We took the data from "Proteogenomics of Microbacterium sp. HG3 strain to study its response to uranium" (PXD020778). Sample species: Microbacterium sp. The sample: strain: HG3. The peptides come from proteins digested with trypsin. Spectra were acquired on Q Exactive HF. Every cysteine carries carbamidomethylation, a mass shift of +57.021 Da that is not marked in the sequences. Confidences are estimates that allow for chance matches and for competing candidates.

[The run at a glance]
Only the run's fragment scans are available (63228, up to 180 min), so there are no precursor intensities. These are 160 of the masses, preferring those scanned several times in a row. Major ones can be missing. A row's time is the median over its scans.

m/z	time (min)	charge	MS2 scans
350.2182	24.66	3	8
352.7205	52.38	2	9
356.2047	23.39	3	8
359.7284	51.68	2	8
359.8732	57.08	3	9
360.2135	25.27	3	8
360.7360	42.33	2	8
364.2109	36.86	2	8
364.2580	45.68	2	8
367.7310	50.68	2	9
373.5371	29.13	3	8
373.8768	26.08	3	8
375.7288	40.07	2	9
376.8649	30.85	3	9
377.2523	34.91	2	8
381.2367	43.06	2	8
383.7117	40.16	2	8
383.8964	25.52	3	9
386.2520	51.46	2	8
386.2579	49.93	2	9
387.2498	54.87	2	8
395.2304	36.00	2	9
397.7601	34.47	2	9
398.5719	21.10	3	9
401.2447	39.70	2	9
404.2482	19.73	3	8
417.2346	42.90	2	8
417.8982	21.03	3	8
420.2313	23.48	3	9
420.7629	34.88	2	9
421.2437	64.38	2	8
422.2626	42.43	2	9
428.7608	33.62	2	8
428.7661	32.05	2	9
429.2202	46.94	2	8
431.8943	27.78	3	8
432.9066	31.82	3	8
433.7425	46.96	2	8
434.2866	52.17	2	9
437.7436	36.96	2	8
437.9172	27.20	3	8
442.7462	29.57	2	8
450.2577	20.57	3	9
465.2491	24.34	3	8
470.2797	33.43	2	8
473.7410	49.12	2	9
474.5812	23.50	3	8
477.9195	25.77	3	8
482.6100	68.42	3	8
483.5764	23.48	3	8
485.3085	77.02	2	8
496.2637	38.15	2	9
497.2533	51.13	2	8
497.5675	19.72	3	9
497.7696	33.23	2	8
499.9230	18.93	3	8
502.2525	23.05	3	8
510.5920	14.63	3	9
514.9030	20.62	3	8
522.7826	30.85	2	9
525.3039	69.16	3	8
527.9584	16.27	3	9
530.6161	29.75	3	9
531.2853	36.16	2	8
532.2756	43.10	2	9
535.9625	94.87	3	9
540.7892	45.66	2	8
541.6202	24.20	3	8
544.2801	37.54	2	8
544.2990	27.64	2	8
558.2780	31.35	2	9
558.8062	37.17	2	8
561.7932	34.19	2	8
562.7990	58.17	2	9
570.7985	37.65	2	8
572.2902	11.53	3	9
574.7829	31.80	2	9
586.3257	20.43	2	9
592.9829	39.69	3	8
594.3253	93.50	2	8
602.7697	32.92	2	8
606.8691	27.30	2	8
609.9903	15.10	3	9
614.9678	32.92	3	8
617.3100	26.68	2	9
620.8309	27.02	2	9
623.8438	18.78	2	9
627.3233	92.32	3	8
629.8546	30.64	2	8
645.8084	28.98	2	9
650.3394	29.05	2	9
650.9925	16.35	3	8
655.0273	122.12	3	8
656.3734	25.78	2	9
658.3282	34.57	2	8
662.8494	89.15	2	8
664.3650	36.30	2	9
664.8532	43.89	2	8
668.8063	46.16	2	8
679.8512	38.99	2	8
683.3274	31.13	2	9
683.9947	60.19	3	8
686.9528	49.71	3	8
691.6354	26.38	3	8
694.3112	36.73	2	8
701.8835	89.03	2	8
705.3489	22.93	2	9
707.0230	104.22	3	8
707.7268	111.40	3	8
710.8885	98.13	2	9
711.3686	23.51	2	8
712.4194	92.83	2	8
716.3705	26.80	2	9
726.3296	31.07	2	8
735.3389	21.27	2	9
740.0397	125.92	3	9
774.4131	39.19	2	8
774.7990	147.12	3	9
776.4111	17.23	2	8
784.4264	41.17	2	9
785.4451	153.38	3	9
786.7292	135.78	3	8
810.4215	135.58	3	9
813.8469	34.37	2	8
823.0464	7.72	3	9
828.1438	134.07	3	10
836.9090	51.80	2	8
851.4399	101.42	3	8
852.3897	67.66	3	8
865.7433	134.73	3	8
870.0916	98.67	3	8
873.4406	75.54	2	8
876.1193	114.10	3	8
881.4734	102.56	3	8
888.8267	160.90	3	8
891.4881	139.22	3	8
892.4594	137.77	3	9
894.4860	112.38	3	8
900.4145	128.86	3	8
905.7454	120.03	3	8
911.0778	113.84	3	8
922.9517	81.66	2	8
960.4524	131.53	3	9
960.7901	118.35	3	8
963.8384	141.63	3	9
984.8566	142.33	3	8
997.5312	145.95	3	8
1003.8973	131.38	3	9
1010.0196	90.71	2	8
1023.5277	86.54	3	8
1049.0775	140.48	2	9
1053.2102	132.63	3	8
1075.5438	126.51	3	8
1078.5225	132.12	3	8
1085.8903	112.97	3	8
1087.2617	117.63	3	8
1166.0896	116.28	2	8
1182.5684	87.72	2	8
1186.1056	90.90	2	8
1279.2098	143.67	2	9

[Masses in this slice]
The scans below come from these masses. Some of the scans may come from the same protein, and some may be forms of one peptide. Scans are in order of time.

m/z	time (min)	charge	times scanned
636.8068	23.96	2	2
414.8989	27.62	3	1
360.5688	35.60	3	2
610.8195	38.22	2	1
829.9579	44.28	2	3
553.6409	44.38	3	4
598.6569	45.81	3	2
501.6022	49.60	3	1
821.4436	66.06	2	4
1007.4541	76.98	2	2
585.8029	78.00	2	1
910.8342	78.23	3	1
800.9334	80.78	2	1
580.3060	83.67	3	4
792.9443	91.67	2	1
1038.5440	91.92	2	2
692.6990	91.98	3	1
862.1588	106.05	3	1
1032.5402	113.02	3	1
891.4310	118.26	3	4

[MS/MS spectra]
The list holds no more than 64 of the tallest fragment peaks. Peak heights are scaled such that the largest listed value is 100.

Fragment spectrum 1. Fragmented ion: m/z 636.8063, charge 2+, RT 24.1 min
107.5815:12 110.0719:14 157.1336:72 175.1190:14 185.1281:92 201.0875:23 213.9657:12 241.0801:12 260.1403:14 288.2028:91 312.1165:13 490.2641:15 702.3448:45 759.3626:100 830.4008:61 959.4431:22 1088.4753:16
Fragment annotation: 175.12 y(1); 288.20 y(2); 490.26 y(4); 702.34 y(6); 759.36 y(7); 830.40 y(8); 959.44 y(9); 185.13 b(2); 157.13 a(2); 201.09 internal-AE
Peptide call: LAEEAGPDSDLR
Estimated confidence: 0.99

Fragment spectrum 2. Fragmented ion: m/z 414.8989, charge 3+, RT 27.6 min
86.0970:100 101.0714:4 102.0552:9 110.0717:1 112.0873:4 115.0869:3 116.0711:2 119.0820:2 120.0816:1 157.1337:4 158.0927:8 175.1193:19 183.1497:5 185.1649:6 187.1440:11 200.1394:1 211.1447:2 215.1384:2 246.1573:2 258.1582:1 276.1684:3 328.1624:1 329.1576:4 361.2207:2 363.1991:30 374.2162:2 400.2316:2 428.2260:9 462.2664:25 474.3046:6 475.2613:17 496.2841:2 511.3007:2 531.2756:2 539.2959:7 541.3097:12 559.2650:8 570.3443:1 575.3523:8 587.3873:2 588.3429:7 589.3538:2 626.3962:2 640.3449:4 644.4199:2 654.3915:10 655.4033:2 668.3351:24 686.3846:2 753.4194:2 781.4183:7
Fragment annotation: 175.12 y(1); 276.17 y(2); 363.20 y(3); 462.27 y(4); 575.35 y(5); 329.16 b(3); 539.30 b(5); 668.34 b(6); 781.42 b(7); 158.09 y(1)-NH3; 258.16 y(2)-H2O; 686.38 y(6)-H2O; 400.23 y(7)-H2O++; 475.26 b(9)-H2O++; 511.30 a(5); 640.34 a(6); 183.15 internal-PL-CO; 211.14 internal-PL; 86.10 immonium L/I; 102.06 immonium E; 112.09 immonium R-NH3
Peptide call: GDRPLEIVSTR
Estimated confidence: 0.99
Protein: Valine--tRNA ligase (valS, A0A4Y4B7A4, Microbacterium maritypicum)

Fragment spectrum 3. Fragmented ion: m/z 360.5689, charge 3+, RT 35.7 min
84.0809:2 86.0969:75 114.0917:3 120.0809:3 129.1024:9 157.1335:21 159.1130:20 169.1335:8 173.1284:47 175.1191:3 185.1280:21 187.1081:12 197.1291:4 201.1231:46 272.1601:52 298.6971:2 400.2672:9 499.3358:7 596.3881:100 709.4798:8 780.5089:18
Fragment annotation: 175.12 y(1); 400.27 y(3); 499.34 y(4); 596.39 y(5); 298.70 y(5)++; 709.48 y(6); 780.51 y(7); 187.11 b(2); 159.11 a(2); 157.13 internal-IA-CO; 169.13 internal-PV-CO; 173.13 internal-SI-CO; 185.13 internal-IA; 197.13 internal-PV; 201.12 internal-SI; 272.16 internal-SIA; 84.08 immonium K-NH3; 86.10 immonium L/I
Peptide call: VSIAIPVKPR
Estimated confidence: 0.99

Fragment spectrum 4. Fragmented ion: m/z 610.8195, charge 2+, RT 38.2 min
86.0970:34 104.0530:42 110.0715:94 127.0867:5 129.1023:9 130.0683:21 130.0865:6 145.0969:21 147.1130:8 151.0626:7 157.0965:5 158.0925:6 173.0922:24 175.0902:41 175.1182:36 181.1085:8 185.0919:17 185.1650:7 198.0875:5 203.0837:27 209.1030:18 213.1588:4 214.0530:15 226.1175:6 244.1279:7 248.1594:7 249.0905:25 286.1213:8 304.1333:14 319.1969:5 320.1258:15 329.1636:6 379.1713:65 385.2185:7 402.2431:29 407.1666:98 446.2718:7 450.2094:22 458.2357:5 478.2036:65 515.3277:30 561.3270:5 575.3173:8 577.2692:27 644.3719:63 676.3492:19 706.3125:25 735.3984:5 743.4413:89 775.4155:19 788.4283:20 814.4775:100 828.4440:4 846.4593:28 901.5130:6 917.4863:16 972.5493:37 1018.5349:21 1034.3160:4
Fragment annotation: 147.11 y(1); 248.16 y(2); 319.20 y(3); 561.33 y(5); 676.35 y(6); 775.42 y(7); 846.46 y(8); 917.49 y(9); 1018.53 y(10); 203.08 b(2); 304.13 b(3); 129.10 y(1)-H2O; 130.09 y(1)-NH3; 828.44 y(8)-H2O; 286.12 b(3)-H2O; 175.09 a(2); 226.12 internal-ATA-H2O; 244.13 internal-ATA; 86.10 immonium L/I; 104.05 immonium M
Peptide call: MATAAVDELATK
Estimated confidence: 0.85

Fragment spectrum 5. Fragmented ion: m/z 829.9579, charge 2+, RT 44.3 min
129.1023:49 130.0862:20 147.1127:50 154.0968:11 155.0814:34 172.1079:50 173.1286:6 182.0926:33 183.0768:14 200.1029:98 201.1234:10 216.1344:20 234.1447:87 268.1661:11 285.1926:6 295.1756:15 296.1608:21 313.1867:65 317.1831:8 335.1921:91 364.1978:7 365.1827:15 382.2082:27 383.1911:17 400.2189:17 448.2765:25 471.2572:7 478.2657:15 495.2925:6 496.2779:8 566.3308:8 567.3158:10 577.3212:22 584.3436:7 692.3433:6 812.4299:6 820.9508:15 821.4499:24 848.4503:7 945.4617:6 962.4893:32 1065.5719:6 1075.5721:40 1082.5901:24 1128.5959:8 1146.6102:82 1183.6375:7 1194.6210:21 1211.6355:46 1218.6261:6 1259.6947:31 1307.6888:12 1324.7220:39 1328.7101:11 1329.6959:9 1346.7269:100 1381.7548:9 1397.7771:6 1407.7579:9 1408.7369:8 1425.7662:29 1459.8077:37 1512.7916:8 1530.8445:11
Fragment annotation: 147.11 y(1); 234.14 y(2); 335.19 y(3); 448.28 y(4); 577.32 y(5); 692.34 y(6); 848.45 y(7); 962.49 y(8); 1075.57 y(9); 1146.61 y(10); 1259.69 y(11); 1346.73 y(12); 1459.81 y(13); 1530.84 y(14); 200.10 b(2); 313.19 b(3); 400.22 b(4); 584.34 b(6); 1082.59 b(10); 1211.64 b(11); 1324.72 b(12); 1425.77 b(13); 1512.79 b(14); 129.10 y(1)-H2O; 130.09 y(1)-NH3; 216.13 y(2)-H2O; 317.18 y(3)-H2O; 945.46 y(8)-NH3; 1128.60 y(10)-H2O; 1328.71 y(12)-H2O; 1329.70 y(12)-NH3; 182.09 b(2)-H2O; 183.08 b(2)-NH3; 295.18 b(3)-H2O; 296.16 b(3)-NH3; 382.21 b(4)-H2O; 383.19 b(4)-NH3; 495.29 b(5)-H2O; 496.28 b(5)-NH3; 566.33 b(6)-H2O; 567.32 b(6)-NH3; 1065.57 b(10)-NH3; 1194.62 b(11)-NH3; 1307.69 b(12)-NH3; 1407.76 b(13)-H2O; 1408.74 b(13)-NH3; 172.11 a(2); 285.19 a(3); 1183.64 a(11); 1397.78 a(13); 820.95 p-H2O++; 821.45 p-NH3++; 173.13 internal-IS-CO; 201.12 internal-IS
Peptide call: QAISLAINRDEITSK
Estimated confidence: 0.99

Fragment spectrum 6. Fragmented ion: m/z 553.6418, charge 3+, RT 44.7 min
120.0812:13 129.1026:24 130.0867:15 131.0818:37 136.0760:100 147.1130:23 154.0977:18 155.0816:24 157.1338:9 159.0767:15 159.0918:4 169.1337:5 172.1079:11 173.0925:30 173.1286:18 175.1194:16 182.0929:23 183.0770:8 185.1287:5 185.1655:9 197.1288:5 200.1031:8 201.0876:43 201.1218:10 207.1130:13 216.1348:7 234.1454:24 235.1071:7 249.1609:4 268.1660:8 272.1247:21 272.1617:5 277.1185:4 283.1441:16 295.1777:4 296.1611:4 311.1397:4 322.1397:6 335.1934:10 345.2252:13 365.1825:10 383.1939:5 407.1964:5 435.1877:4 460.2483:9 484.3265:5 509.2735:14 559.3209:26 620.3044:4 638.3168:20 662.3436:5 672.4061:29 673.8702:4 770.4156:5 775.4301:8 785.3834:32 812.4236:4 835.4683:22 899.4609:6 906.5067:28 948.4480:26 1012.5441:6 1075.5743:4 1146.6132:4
The same neutral mass as scan 5, at another charge and at about the same time. The peaks in common include scan 5's b(2), y(1), y(2), y(3), y(9) and y(10).
Fragment annotation: 147.11 y(1); 234.15 y(2); 335.19 y(3); 1075.57 y(9); 1146.61 y(10); 673.87 y(12)++; 200.10 b(2); 129.10 y(1)-H2O; 130.09 y(1)-NH3; 216.13 y(2)-H2O; 182.09 b(2)-H2O; 183.08 b(2)-NH3; 295.18 b(3)-H2O; 296.16 b(3)-NH3; 383.19 b(4)-NH3; 172.11 a(2)
Peptide call: QAISLAINRDEITSK
Estimated confidence: 0.99

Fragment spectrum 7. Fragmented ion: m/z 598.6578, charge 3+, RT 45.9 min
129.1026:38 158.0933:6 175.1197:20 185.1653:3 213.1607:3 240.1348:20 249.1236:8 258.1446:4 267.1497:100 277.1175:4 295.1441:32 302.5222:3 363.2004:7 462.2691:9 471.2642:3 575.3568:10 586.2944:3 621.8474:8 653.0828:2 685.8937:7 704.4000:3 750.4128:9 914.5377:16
Relative to scan 2, this peptide measures about 551.28 Da heavier. Recurring here: that scan's y(1), y(3), y(4) and y(5).
Fragment annotation: 175.12 y(1); 363.20 y(3); 462.27 y(4); 575.36 y(5); 704.40 y(6); 914.54 y(8); 621.85 y(11)++; 685.89 y(12)++; 750.41 y(13)++; 295.14 b(2); 158.09 y(1)-NH3; 267.15 a(2); 185.17 internal-IV-CO; 213.16 internal-IV; 240.13 internal-EK-H2O; 249.12 internal-FE-CO; 258.14 internal-EK; 277.12 internal-FE
Peptide call: FFEKGDRPLEIVSTR
Estimated confidence: 0.99
Protein: Valine--tRNA ligase (valS, A0A4Y4B7A4, Microbacterium maritypicum)

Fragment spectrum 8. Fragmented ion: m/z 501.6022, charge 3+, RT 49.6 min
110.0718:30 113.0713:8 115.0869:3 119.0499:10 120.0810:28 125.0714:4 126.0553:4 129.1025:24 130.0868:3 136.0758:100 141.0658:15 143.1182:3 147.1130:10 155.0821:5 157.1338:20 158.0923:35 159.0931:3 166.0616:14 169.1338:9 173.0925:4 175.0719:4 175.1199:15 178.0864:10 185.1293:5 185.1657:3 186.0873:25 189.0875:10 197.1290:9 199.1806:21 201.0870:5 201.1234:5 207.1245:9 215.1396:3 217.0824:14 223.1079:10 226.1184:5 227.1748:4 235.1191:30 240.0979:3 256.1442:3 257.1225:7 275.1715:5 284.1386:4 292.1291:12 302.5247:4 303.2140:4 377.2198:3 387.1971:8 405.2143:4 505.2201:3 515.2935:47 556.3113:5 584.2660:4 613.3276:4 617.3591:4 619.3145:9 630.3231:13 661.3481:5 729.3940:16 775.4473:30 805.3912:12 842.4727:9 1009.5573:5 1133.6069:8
Fragment annotation: 147.11 y(1); 303.21 y(2); 515.29 y(4); 630.32 y(5); 729.39 y(6); 842.47 y(7); 186.09 b(2); 257.12 b(3); 129.10 y(1)-H2O; 130.09 y(1)-NH3; 240.10 b(3)-NH3; 158.09 a(2); 292.13 internal-SGF; 405.21 internal-ISGF; 120.08 immonium F
Peptide call: NAAISGFIVDPDRK
Estimated confidence: 0.99
Protein: Valine--tRNA ligase (valS, A0A4Y4B7A4, Microbacterium maritypicum)

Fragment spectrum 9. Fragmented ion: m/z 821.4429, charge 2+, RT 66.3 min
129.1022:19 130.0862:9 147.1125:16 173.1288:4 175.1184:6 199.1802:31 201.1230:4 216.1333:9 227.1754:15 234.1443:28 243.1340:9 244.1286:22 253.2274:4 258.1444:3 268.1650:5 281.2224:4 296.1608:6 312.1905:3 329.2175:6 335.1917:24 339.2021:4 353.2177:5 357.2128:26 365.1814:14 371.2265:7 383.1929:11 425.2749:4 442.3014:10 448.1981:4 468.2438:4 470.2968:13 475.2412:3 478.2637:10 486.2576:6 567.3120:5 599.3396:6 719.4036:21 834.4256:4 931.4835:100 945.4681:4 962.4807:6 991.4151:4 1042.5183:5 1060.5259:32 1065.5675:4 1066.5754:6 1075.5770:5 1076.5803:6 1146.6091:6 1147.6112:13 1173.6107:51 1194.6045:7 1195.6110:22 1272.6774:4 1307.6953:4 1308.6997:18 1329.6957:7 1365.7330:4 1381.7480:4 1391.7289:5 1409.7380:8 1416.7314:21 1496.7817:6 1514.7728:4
Against scan 5, this peptide measures about 17.03 Da lighter. The peaks in common include scan 5's y(1), y(2), y(3), y(8), y(9) and y(10). Moved by the same mass: scan 5's b(3) to 296.16, b(4) to 383.19, b(6) to 567.31, b(10) to 1065.57, b(11) to 1194.60.
Fragment annotation: 147.11 y(1); 234.14 y(2); 335.19 y(3); 962.48 y(8); 1075.58 y(9); 1146.61 y(10); 296.16 b(3); 383.19 b(4); 567.31 b(6); 1065.57 b(10); 1194.60 b(11); 1307.70 b(12); 129.10 y(1)-H2O; 130.09 y(1)-NH3; 216.13 y(2)-H2O; 945.47 y(8)-NH3; 1329.70 y(12)-NH3; 365.18 b(4)-H2O; 478.26 b(5)-H2O; 268.17 a(3)
Peptide call: (-17.03)-QAISLAINRDEITSK
Estimated confidence: 0.99
Likely also present: LISGVLEPDTGTALTR, 2+, precursor 821.96. Ions: 175.12 y(1); 227.18 b(2); 371.23 b(4); 470.30 b(5); 719.40 y(7); 834.43 y(8); 931.48 y(9); 1060.53 y(10); 1173.61 y(11); 1272.68 y(12); 1416.73 y(14)

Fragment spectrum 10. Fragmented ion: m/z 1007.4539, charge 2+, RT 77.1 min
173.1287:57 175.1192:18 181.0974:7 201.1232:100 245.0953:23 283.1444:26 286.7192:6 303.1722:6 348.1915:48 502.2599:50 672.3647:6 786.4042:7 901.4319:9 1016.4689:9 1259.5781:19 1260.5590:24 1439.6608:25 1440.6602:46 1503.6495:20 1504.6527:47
Fragment annotation: 175.12 y(1); 502.26 y(4); 672.36 y(6); 786.40 y(7); 901.43 y(8); 1016.47 y(9); 1259.58 y(11); 1503.65 y(13); 201.12 b(2); 348.19 b(3); 1439.66 y(13)-CH4SO; 173.13 a(2); 245.10 internal-PM(+15.99)
Peptide call: TVFYPM(+15.99)GWDDNGLPTER
Estimated confidence: 0.99
Protein: Valine--tRNA ligase (valS, A0A4Y4B7A4, Microbacterium maritypicum)

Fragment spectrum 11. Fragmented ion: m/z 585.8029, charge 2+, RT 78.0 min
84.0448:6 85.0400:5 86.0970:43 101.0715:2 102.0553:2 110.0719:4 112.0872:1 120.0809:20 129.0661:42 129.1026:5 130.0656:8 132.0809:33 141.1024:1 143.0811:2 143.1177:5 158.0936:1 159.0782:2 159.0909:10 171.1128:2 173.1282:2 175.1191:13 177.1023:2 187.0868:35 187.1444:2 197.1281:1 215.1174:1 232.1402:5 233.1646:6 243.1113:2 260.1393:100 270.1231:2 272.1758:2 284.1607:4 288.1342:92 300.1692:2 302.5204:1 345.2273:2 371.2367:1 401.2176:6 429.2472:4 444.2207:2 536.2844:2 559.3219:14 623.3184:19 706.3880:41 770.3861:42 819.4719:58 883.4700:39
Fragment annotation: 175.12 y(1); 536.28 y(4); 623.32 y(5); 770.39 y(6); 883.47 y(7); 288.13 b(2); 401.22 b(3); 158.09 y(1)-NH3; 559.32 y(5)-CH4SO; 706.39 y(6)-CH4SO; 819.47 y(7)-CH4SO; 270.12 b(2)-H2O; 260.14 a(2); 272.18 internal-WL-CO; 300.17 internal-WL; 86.10 immonium L/I; 112.09 immonium R-NH3; 120.08 immonium F; 159.09 immonium W
Peptide call: TWLFSTM(+15.99)LR
Estimated confidence: 0.99
Protein: Valine--tRNA ligase (valS, A0A4Y4B7A4, Microbacterium maritypicum)

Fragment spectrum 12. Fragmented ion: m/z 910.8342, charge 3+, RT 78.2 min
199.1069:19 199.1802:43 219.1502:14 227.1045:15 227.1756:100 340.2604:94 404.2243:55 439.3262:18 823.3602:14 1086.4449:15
Fragment annotation: 404.22 y(4); 227.18 b(2); 340.26 b(3); 199.18 a(2); 199.11 internal-PE-CO; 227.10 internal-PE; 439.33 internal-LLIV
Peptide call: ILLIVHGTESPVDVRLPEEIDGATR isolated at M+1
Estimated confidence: 0.55

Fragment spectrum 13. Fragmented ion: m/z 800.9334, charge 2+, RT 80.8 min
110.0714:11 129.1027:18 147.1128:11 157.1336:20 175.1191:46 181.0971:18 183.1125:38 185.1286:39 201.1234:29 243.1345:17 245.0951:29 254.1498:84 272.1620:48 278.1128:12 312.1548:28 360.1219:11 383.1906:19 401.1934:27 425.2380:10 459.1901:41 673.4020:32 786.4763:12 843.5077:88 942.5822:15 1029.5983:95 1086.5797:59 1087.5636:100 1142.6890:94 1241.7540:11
Fragment annotation: 175.12 y(1); 673.40 y(7); 786.48 y(8); 843.51 y(9); 942.58 y(10); 1029.60 y(11); 1142.69 y(12); 1241.75 y(13); 245.10 b(2); 360.12 b(3); 459.19 b(4); 181.10 b(2)-CH4SO; 183.11 internal-LS-H2O; 201.12 internal-LS; 254.15 internal-GTI-H2O; 272.16 internal-GTI; 312.15 internal-PDV; 425.24 internal-PDVL
Peptide call: M(+15.99)PDVLSVGLGGGTIIR
Estimated confidence: 0.90
Protein: Hydantoinase/oxoprolinase family protein (F6W70_11220, A0AAD3X1Y2, Microbacterium maritypicum)

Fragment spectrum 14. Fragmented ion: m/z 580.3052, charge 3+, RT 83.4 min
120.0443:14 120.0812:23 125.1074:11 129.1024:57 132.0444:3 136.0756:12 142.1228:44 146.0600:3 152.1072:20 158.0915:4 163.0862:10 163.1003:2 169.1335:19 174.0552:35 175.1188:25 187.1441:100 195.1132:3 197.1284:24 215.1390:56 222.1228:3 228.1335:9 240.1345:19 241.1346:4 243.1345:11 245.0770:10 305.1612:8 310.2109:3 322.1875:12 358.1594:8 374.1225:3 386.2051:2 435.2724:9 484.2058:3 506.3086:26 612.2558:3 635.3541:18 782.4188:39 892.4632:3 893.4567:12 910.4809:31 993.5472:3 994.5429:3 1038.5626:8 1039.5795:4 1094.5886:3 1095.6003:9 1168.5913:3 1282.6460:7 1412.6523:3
Fragment annotation: 175.12 y(1); 322.19 y(2); 435.27 y(3); 506.31 y(4); 635.35 y(5); 782.42 y(6); 910.48 y(7); 1038.56 y(8); 1282.65 y(10); 215.14 b(2); 158.09 y(1)-NH3; 305.16 y(2)-NH3; 892.46 y(7)-H2O; 893.46 y(7)-NH3; 197.13 b(2)-H2O; 310.21 b(3)-H2O; 187.14 a(2); 243.13 internal-IE; 245.08 internal-ED; 358.16 internal-IED; 374.12 internal-EDE; 386.21 internal-EKQ; 120.08 immonium F
Peptide call: LTIEDEKQFEALFR
Estimated confidence: 0.99
Protein: Valine--tRNA ligase (valS, A0A4Y4B7A4, Microbacterium maritypicum)

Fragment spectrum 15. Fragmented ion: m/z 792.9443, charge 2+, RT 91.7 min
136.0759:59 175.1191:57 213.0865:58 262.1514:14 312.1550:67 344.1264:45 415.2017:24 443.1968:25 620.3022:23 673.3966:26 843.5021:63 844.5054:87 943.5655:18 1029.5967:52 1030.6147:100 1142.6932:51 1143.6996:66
Against scan 13, this peptide measures about 15.98 Da lighter. Shared peaks include that scan's y(1), y(7), y(9), y(11) and y(12).
Fragment annotation: 175.12 y(1); 673.40 y(7); 843.50 y(9); 1029.60 y(11); 1142.69 y(12); 344.13 b(3); 443.20 b(4); 415.20 a(4); 312.16 internal-PDV; 1143.70 y(12) 13C
Peptide call: MPDVLSVGLGGGTIIR
Estimated confidence: 0.90
Protein: Hydantoinase/oxoprolinase family protein (F6W70_11220, A0AAD3X1Y2, Microbacterium maritypicum)

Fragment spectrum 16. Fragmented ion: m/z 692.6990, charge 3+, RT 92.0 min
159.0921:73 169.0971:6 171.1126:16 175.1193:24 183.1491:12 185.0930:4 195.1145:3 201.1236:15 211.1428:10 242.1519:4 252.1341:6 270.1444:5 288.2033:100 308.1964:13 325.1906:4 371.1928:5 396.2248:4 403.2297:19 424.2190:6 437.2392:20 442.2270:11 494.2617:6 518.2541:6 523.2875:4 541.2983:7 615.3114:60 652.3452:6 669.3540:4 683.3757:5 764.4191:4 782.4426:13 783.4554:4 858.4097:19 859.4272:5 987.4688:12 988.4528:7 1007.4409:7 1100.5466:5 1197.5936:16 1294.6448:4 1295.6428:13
Fragment annotation: 175.12 y(1); 288.20 y(2); 403.23 y(3); 518.25 y(4); 615.31 y(5); 858.41 y(7); 987.47 y(8); 1100.55 y(9); 1197.59 y(10); 1294.64 y(11); 171.11 b(2); 242.15 b(3); 683.38 b(8); 782.44 b(9); 764.42 b(9)-H2O; 169.10 internal-AP; 183.15 internal-PL-CO; 195.11 internal-PP; 211.14 internal-PL; 252.13 internal-PAT-H2O; 270.14 internal-PAT; 308.20 internal-PPL; 371.19 internal-PATT; 437.24 internal-PPLE; 494.26 internal-PPLEG; 541.30 internal-PATTAV; 159.09 immonium W
Peptide call: LGAPATTAVPPLEGWPDDLR
Estimated confidence: 0.99
Protein: Hydantoinase/oxoprolinase family protein (F6W70_11220, A0AAD3X1Y2, Microbacterium maritypicum)

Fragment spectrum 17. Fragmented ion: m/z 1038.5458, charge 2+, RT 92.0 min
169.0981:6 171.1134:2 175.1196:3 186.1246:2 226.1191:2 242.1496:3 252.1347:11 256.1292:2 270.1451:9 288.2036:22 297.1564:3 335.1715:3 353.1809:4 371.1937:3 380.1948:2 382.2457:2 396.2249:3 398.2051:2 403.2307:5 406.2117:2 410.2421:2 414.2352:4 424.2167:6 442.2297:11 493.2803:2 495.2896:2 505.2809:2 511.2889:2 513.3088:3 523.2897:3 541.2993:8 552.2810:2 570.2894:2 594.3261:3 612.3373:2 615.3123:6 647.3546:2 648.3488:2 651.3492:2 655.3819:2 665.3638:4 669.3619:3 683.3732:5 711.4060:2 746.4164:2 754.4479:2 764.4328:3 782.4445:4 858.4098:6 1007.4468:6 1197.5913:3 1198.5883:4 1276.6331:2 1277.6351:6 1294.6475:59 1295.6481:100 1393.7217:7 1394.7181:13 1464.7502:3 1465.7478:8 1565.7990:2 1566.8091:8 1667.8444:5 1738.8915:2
The same neutral mass as scan 16, in a different charge state and at about the same time. Shared peaks include scan 16's b(9), y(1), y(2), y(3), y(5), y(7), y(10) and y(11).
Fragment annotation: 175.12 y(1); 288.20 y(2); 403.23 y(3); 615.31 y(5); 858.41 y(7); 1197.59 y(10); 1294.65 y(11); 1393.72 y(12); 1464.75 y(13); 1565.80 y(14); 171.11 b(2); 242.15 b(3); 410.24 b(5); 511.29 b(6); 612.34 b(7); 683.37 b(8); 782.44 b(9); 1276.63 y(11)-H2O; 493.28 b(6)-H2O; 594.33 b(7)-H2O; 665.36 b(8)-H2O; 764.43 b(9)-H2O; 382.25 a(5); 655.38 a(8); 754.45 a(9); 226.12 internal-GAP; 252.13 internal-PAT-H2O; 270.15 internal-PAT; 297.16 internal-GAPA; 371.19 internal-PATT; 442.23 internal-PATTA; 541.30 internal-PATTAV; 1198.59 y(10) 13C
Peptide call: LGAPATTAVPPLEGWPDDLR
Estimated confidence: 0.99
Protein: Hydantoinase/oxoprolinase family protein (F6W70_11220, A0AAD3X1Y2, Microbacterium maritypicum)

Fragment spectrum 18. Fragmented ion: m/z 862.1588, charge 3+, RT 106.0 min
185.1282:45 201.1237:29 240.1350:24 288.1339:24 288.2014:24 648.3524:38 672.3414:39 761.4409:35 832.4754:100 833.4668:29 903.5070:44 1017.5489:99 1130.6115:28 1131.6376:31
Fragment annotation: 288.20 y(2); 648.35 y(5); 761.44 y(6); 832.48 y(7); 903.51 y(8); 1017.55 y(9); 240.14 b(3)-H2O; 185.13 internal-AL; 201.12 internal-SL
Peptide call: IGSLGLLERENATVLNAALMQTLR isolated at M+1
Estimated confidence: 0.85
Protein: Hydantoinase/oxoprolinase family protein (F6W70_11220, A0AAD3X1Y2, Microbacterium maritypicum)

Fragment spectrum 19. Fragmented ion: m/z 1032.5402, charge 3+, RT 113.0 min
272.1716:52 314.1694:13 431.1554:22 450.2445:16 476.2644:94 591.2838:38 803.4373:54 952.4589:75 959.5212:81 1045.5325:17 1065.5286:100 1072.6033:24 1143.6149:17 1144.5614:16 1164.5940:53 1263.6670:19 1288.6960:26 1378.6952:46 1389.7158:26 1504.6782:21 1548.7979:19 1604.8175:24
Fragment annotation: 272.17 y(2); 476.26 y(4); 591.28 y(5); 803.44 y(7); 959.52 y(9); 1072.60 y(10); 1288.70 y(12); 1389.72 y(13); 1604.82 y(16); 450.24 b(5); 952.46 b(11); 1065.53 b(12); 1164.59 b(13); 1263.67 b(14); 1378.70 b(15); 1548.80 b(17); 314.17 internal-VVD
Peptide call: GAAHLSGATDALVVDIGGTTTDIGVLVDGFPR
Estimated confidence: 0.99
Protein: Hydantoinase/oxoprolinase family protein (F6W70_11220, A0AAD3X1Y2, Microbacterium maritypicum)

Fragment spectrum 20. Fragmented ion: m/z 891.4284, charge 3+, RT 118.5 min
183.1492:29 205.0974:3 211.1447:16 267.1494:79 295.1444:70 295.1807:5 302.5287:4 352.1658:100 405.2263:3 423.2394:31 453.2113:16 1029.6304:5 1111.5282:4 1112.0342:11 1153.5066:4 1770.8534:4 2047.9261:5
Fragment annotation: 453.21 y(3); 1111.53 y(18)++; 295.14 b(2); 352.17 b(3); 267.15 a(2); 183.15 internal-PI-CO; 205.10 internal-FG; 211.14 internal-PI
Peptide call: FFGVPIPLWYALDENGERDYDR
Estimated confidence: 0.60
Protein: a variant or close relative of Valine--tRNA ligase (valS, A0A4Y4B7A4, Microbacterium maritypicum), if the peptide is right

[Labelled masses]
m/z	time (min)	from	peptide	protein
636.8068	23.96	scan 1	LAEEAGPDSDLR	-
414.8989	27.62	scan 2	GDRPLEIVSTR	valS
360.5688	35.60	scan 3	VSIAIPVKPR	-
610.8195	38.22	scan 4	MATAAVDELATK	-
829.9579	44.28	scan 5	QAISLAINRDEITSK	-
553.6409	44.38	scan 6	QAISLAINRDEITSK	-
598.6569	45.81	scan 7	FFEKGDRPLEIVSTR	valS
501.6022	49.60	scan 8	NAAISGFIVDPDRK	valS
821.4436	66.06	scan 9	(-17.03)-QAISLAINRDEITSK	-
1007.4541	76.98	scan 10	TVFYPM(+15.99)GWDDNGLPTER	valS
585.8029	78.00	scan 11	TWLFSTM(+15.99)LR	valS
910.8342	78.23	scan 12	ILLIVHGTESPVDVRLPEEIDGATR isolated at M+1 (uncertain)	-
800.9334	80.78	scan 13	M(+15.99)PDVLSVGLGGGTIIR	Hydantoinase/oxoprolinase family protein (A0AAD3X1Y2)
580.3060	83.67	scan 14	LTIEDEKQFEALFR	valS
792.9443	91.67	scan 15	MPDVLSVGLGGGTIIR	Hydantoinase/oxoprolinase family protein (A0AAD3X1Y2)
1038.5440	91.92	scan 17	LGAPATTAVPPLEGWPDDLR	Hydantoinase/oxoprolinase family protein (A0AAD3X1Y2)
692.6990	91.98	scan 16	LGAPATTAVPPLEGWPDDLR	Hydantoinase/oxoprolinase family protein (A0AAD3X1Y2)
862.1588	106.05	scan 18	IGSLGLLERENATVLNAALMQTLR isolated at M+1	Hydantoinase/oxoprolinase family protein (A0AAD3X1Y2)
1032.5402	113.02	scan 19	GAAHLSGATDALVVDIGGTTTDIGVLVDGFPR	Hydantoinase/oxoprolinase family protein (A0AAD3X1Y2)
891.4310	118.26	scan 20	FFGVPIPLWYALDENGERDYDR (uncertain)	a variant or close relative of valS, if the peptide is right

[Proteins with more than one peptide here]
- Scans 2, 7, 8, 10, 11 and 14: 6 peptides of Valine--tRNA ligase (valS, A0A4Y4B7A4, Microbacterium maritypicum). These scans cover residues 87-103, 155-168, 400-414, 568-576 and 588-601 of its 871 residues. Scan 20 may belong here too.
- Scans 13, 15, 16, 17, 18 and 19: 4 peptides of Hydantoinase/oxoprolinase family protein (F6W70_11220, A0AAD3X1Y2, Microbacterium maritypicum). These scans cover residues 89-108, 186-209, 261-292 and 309-324 of its 516 residues.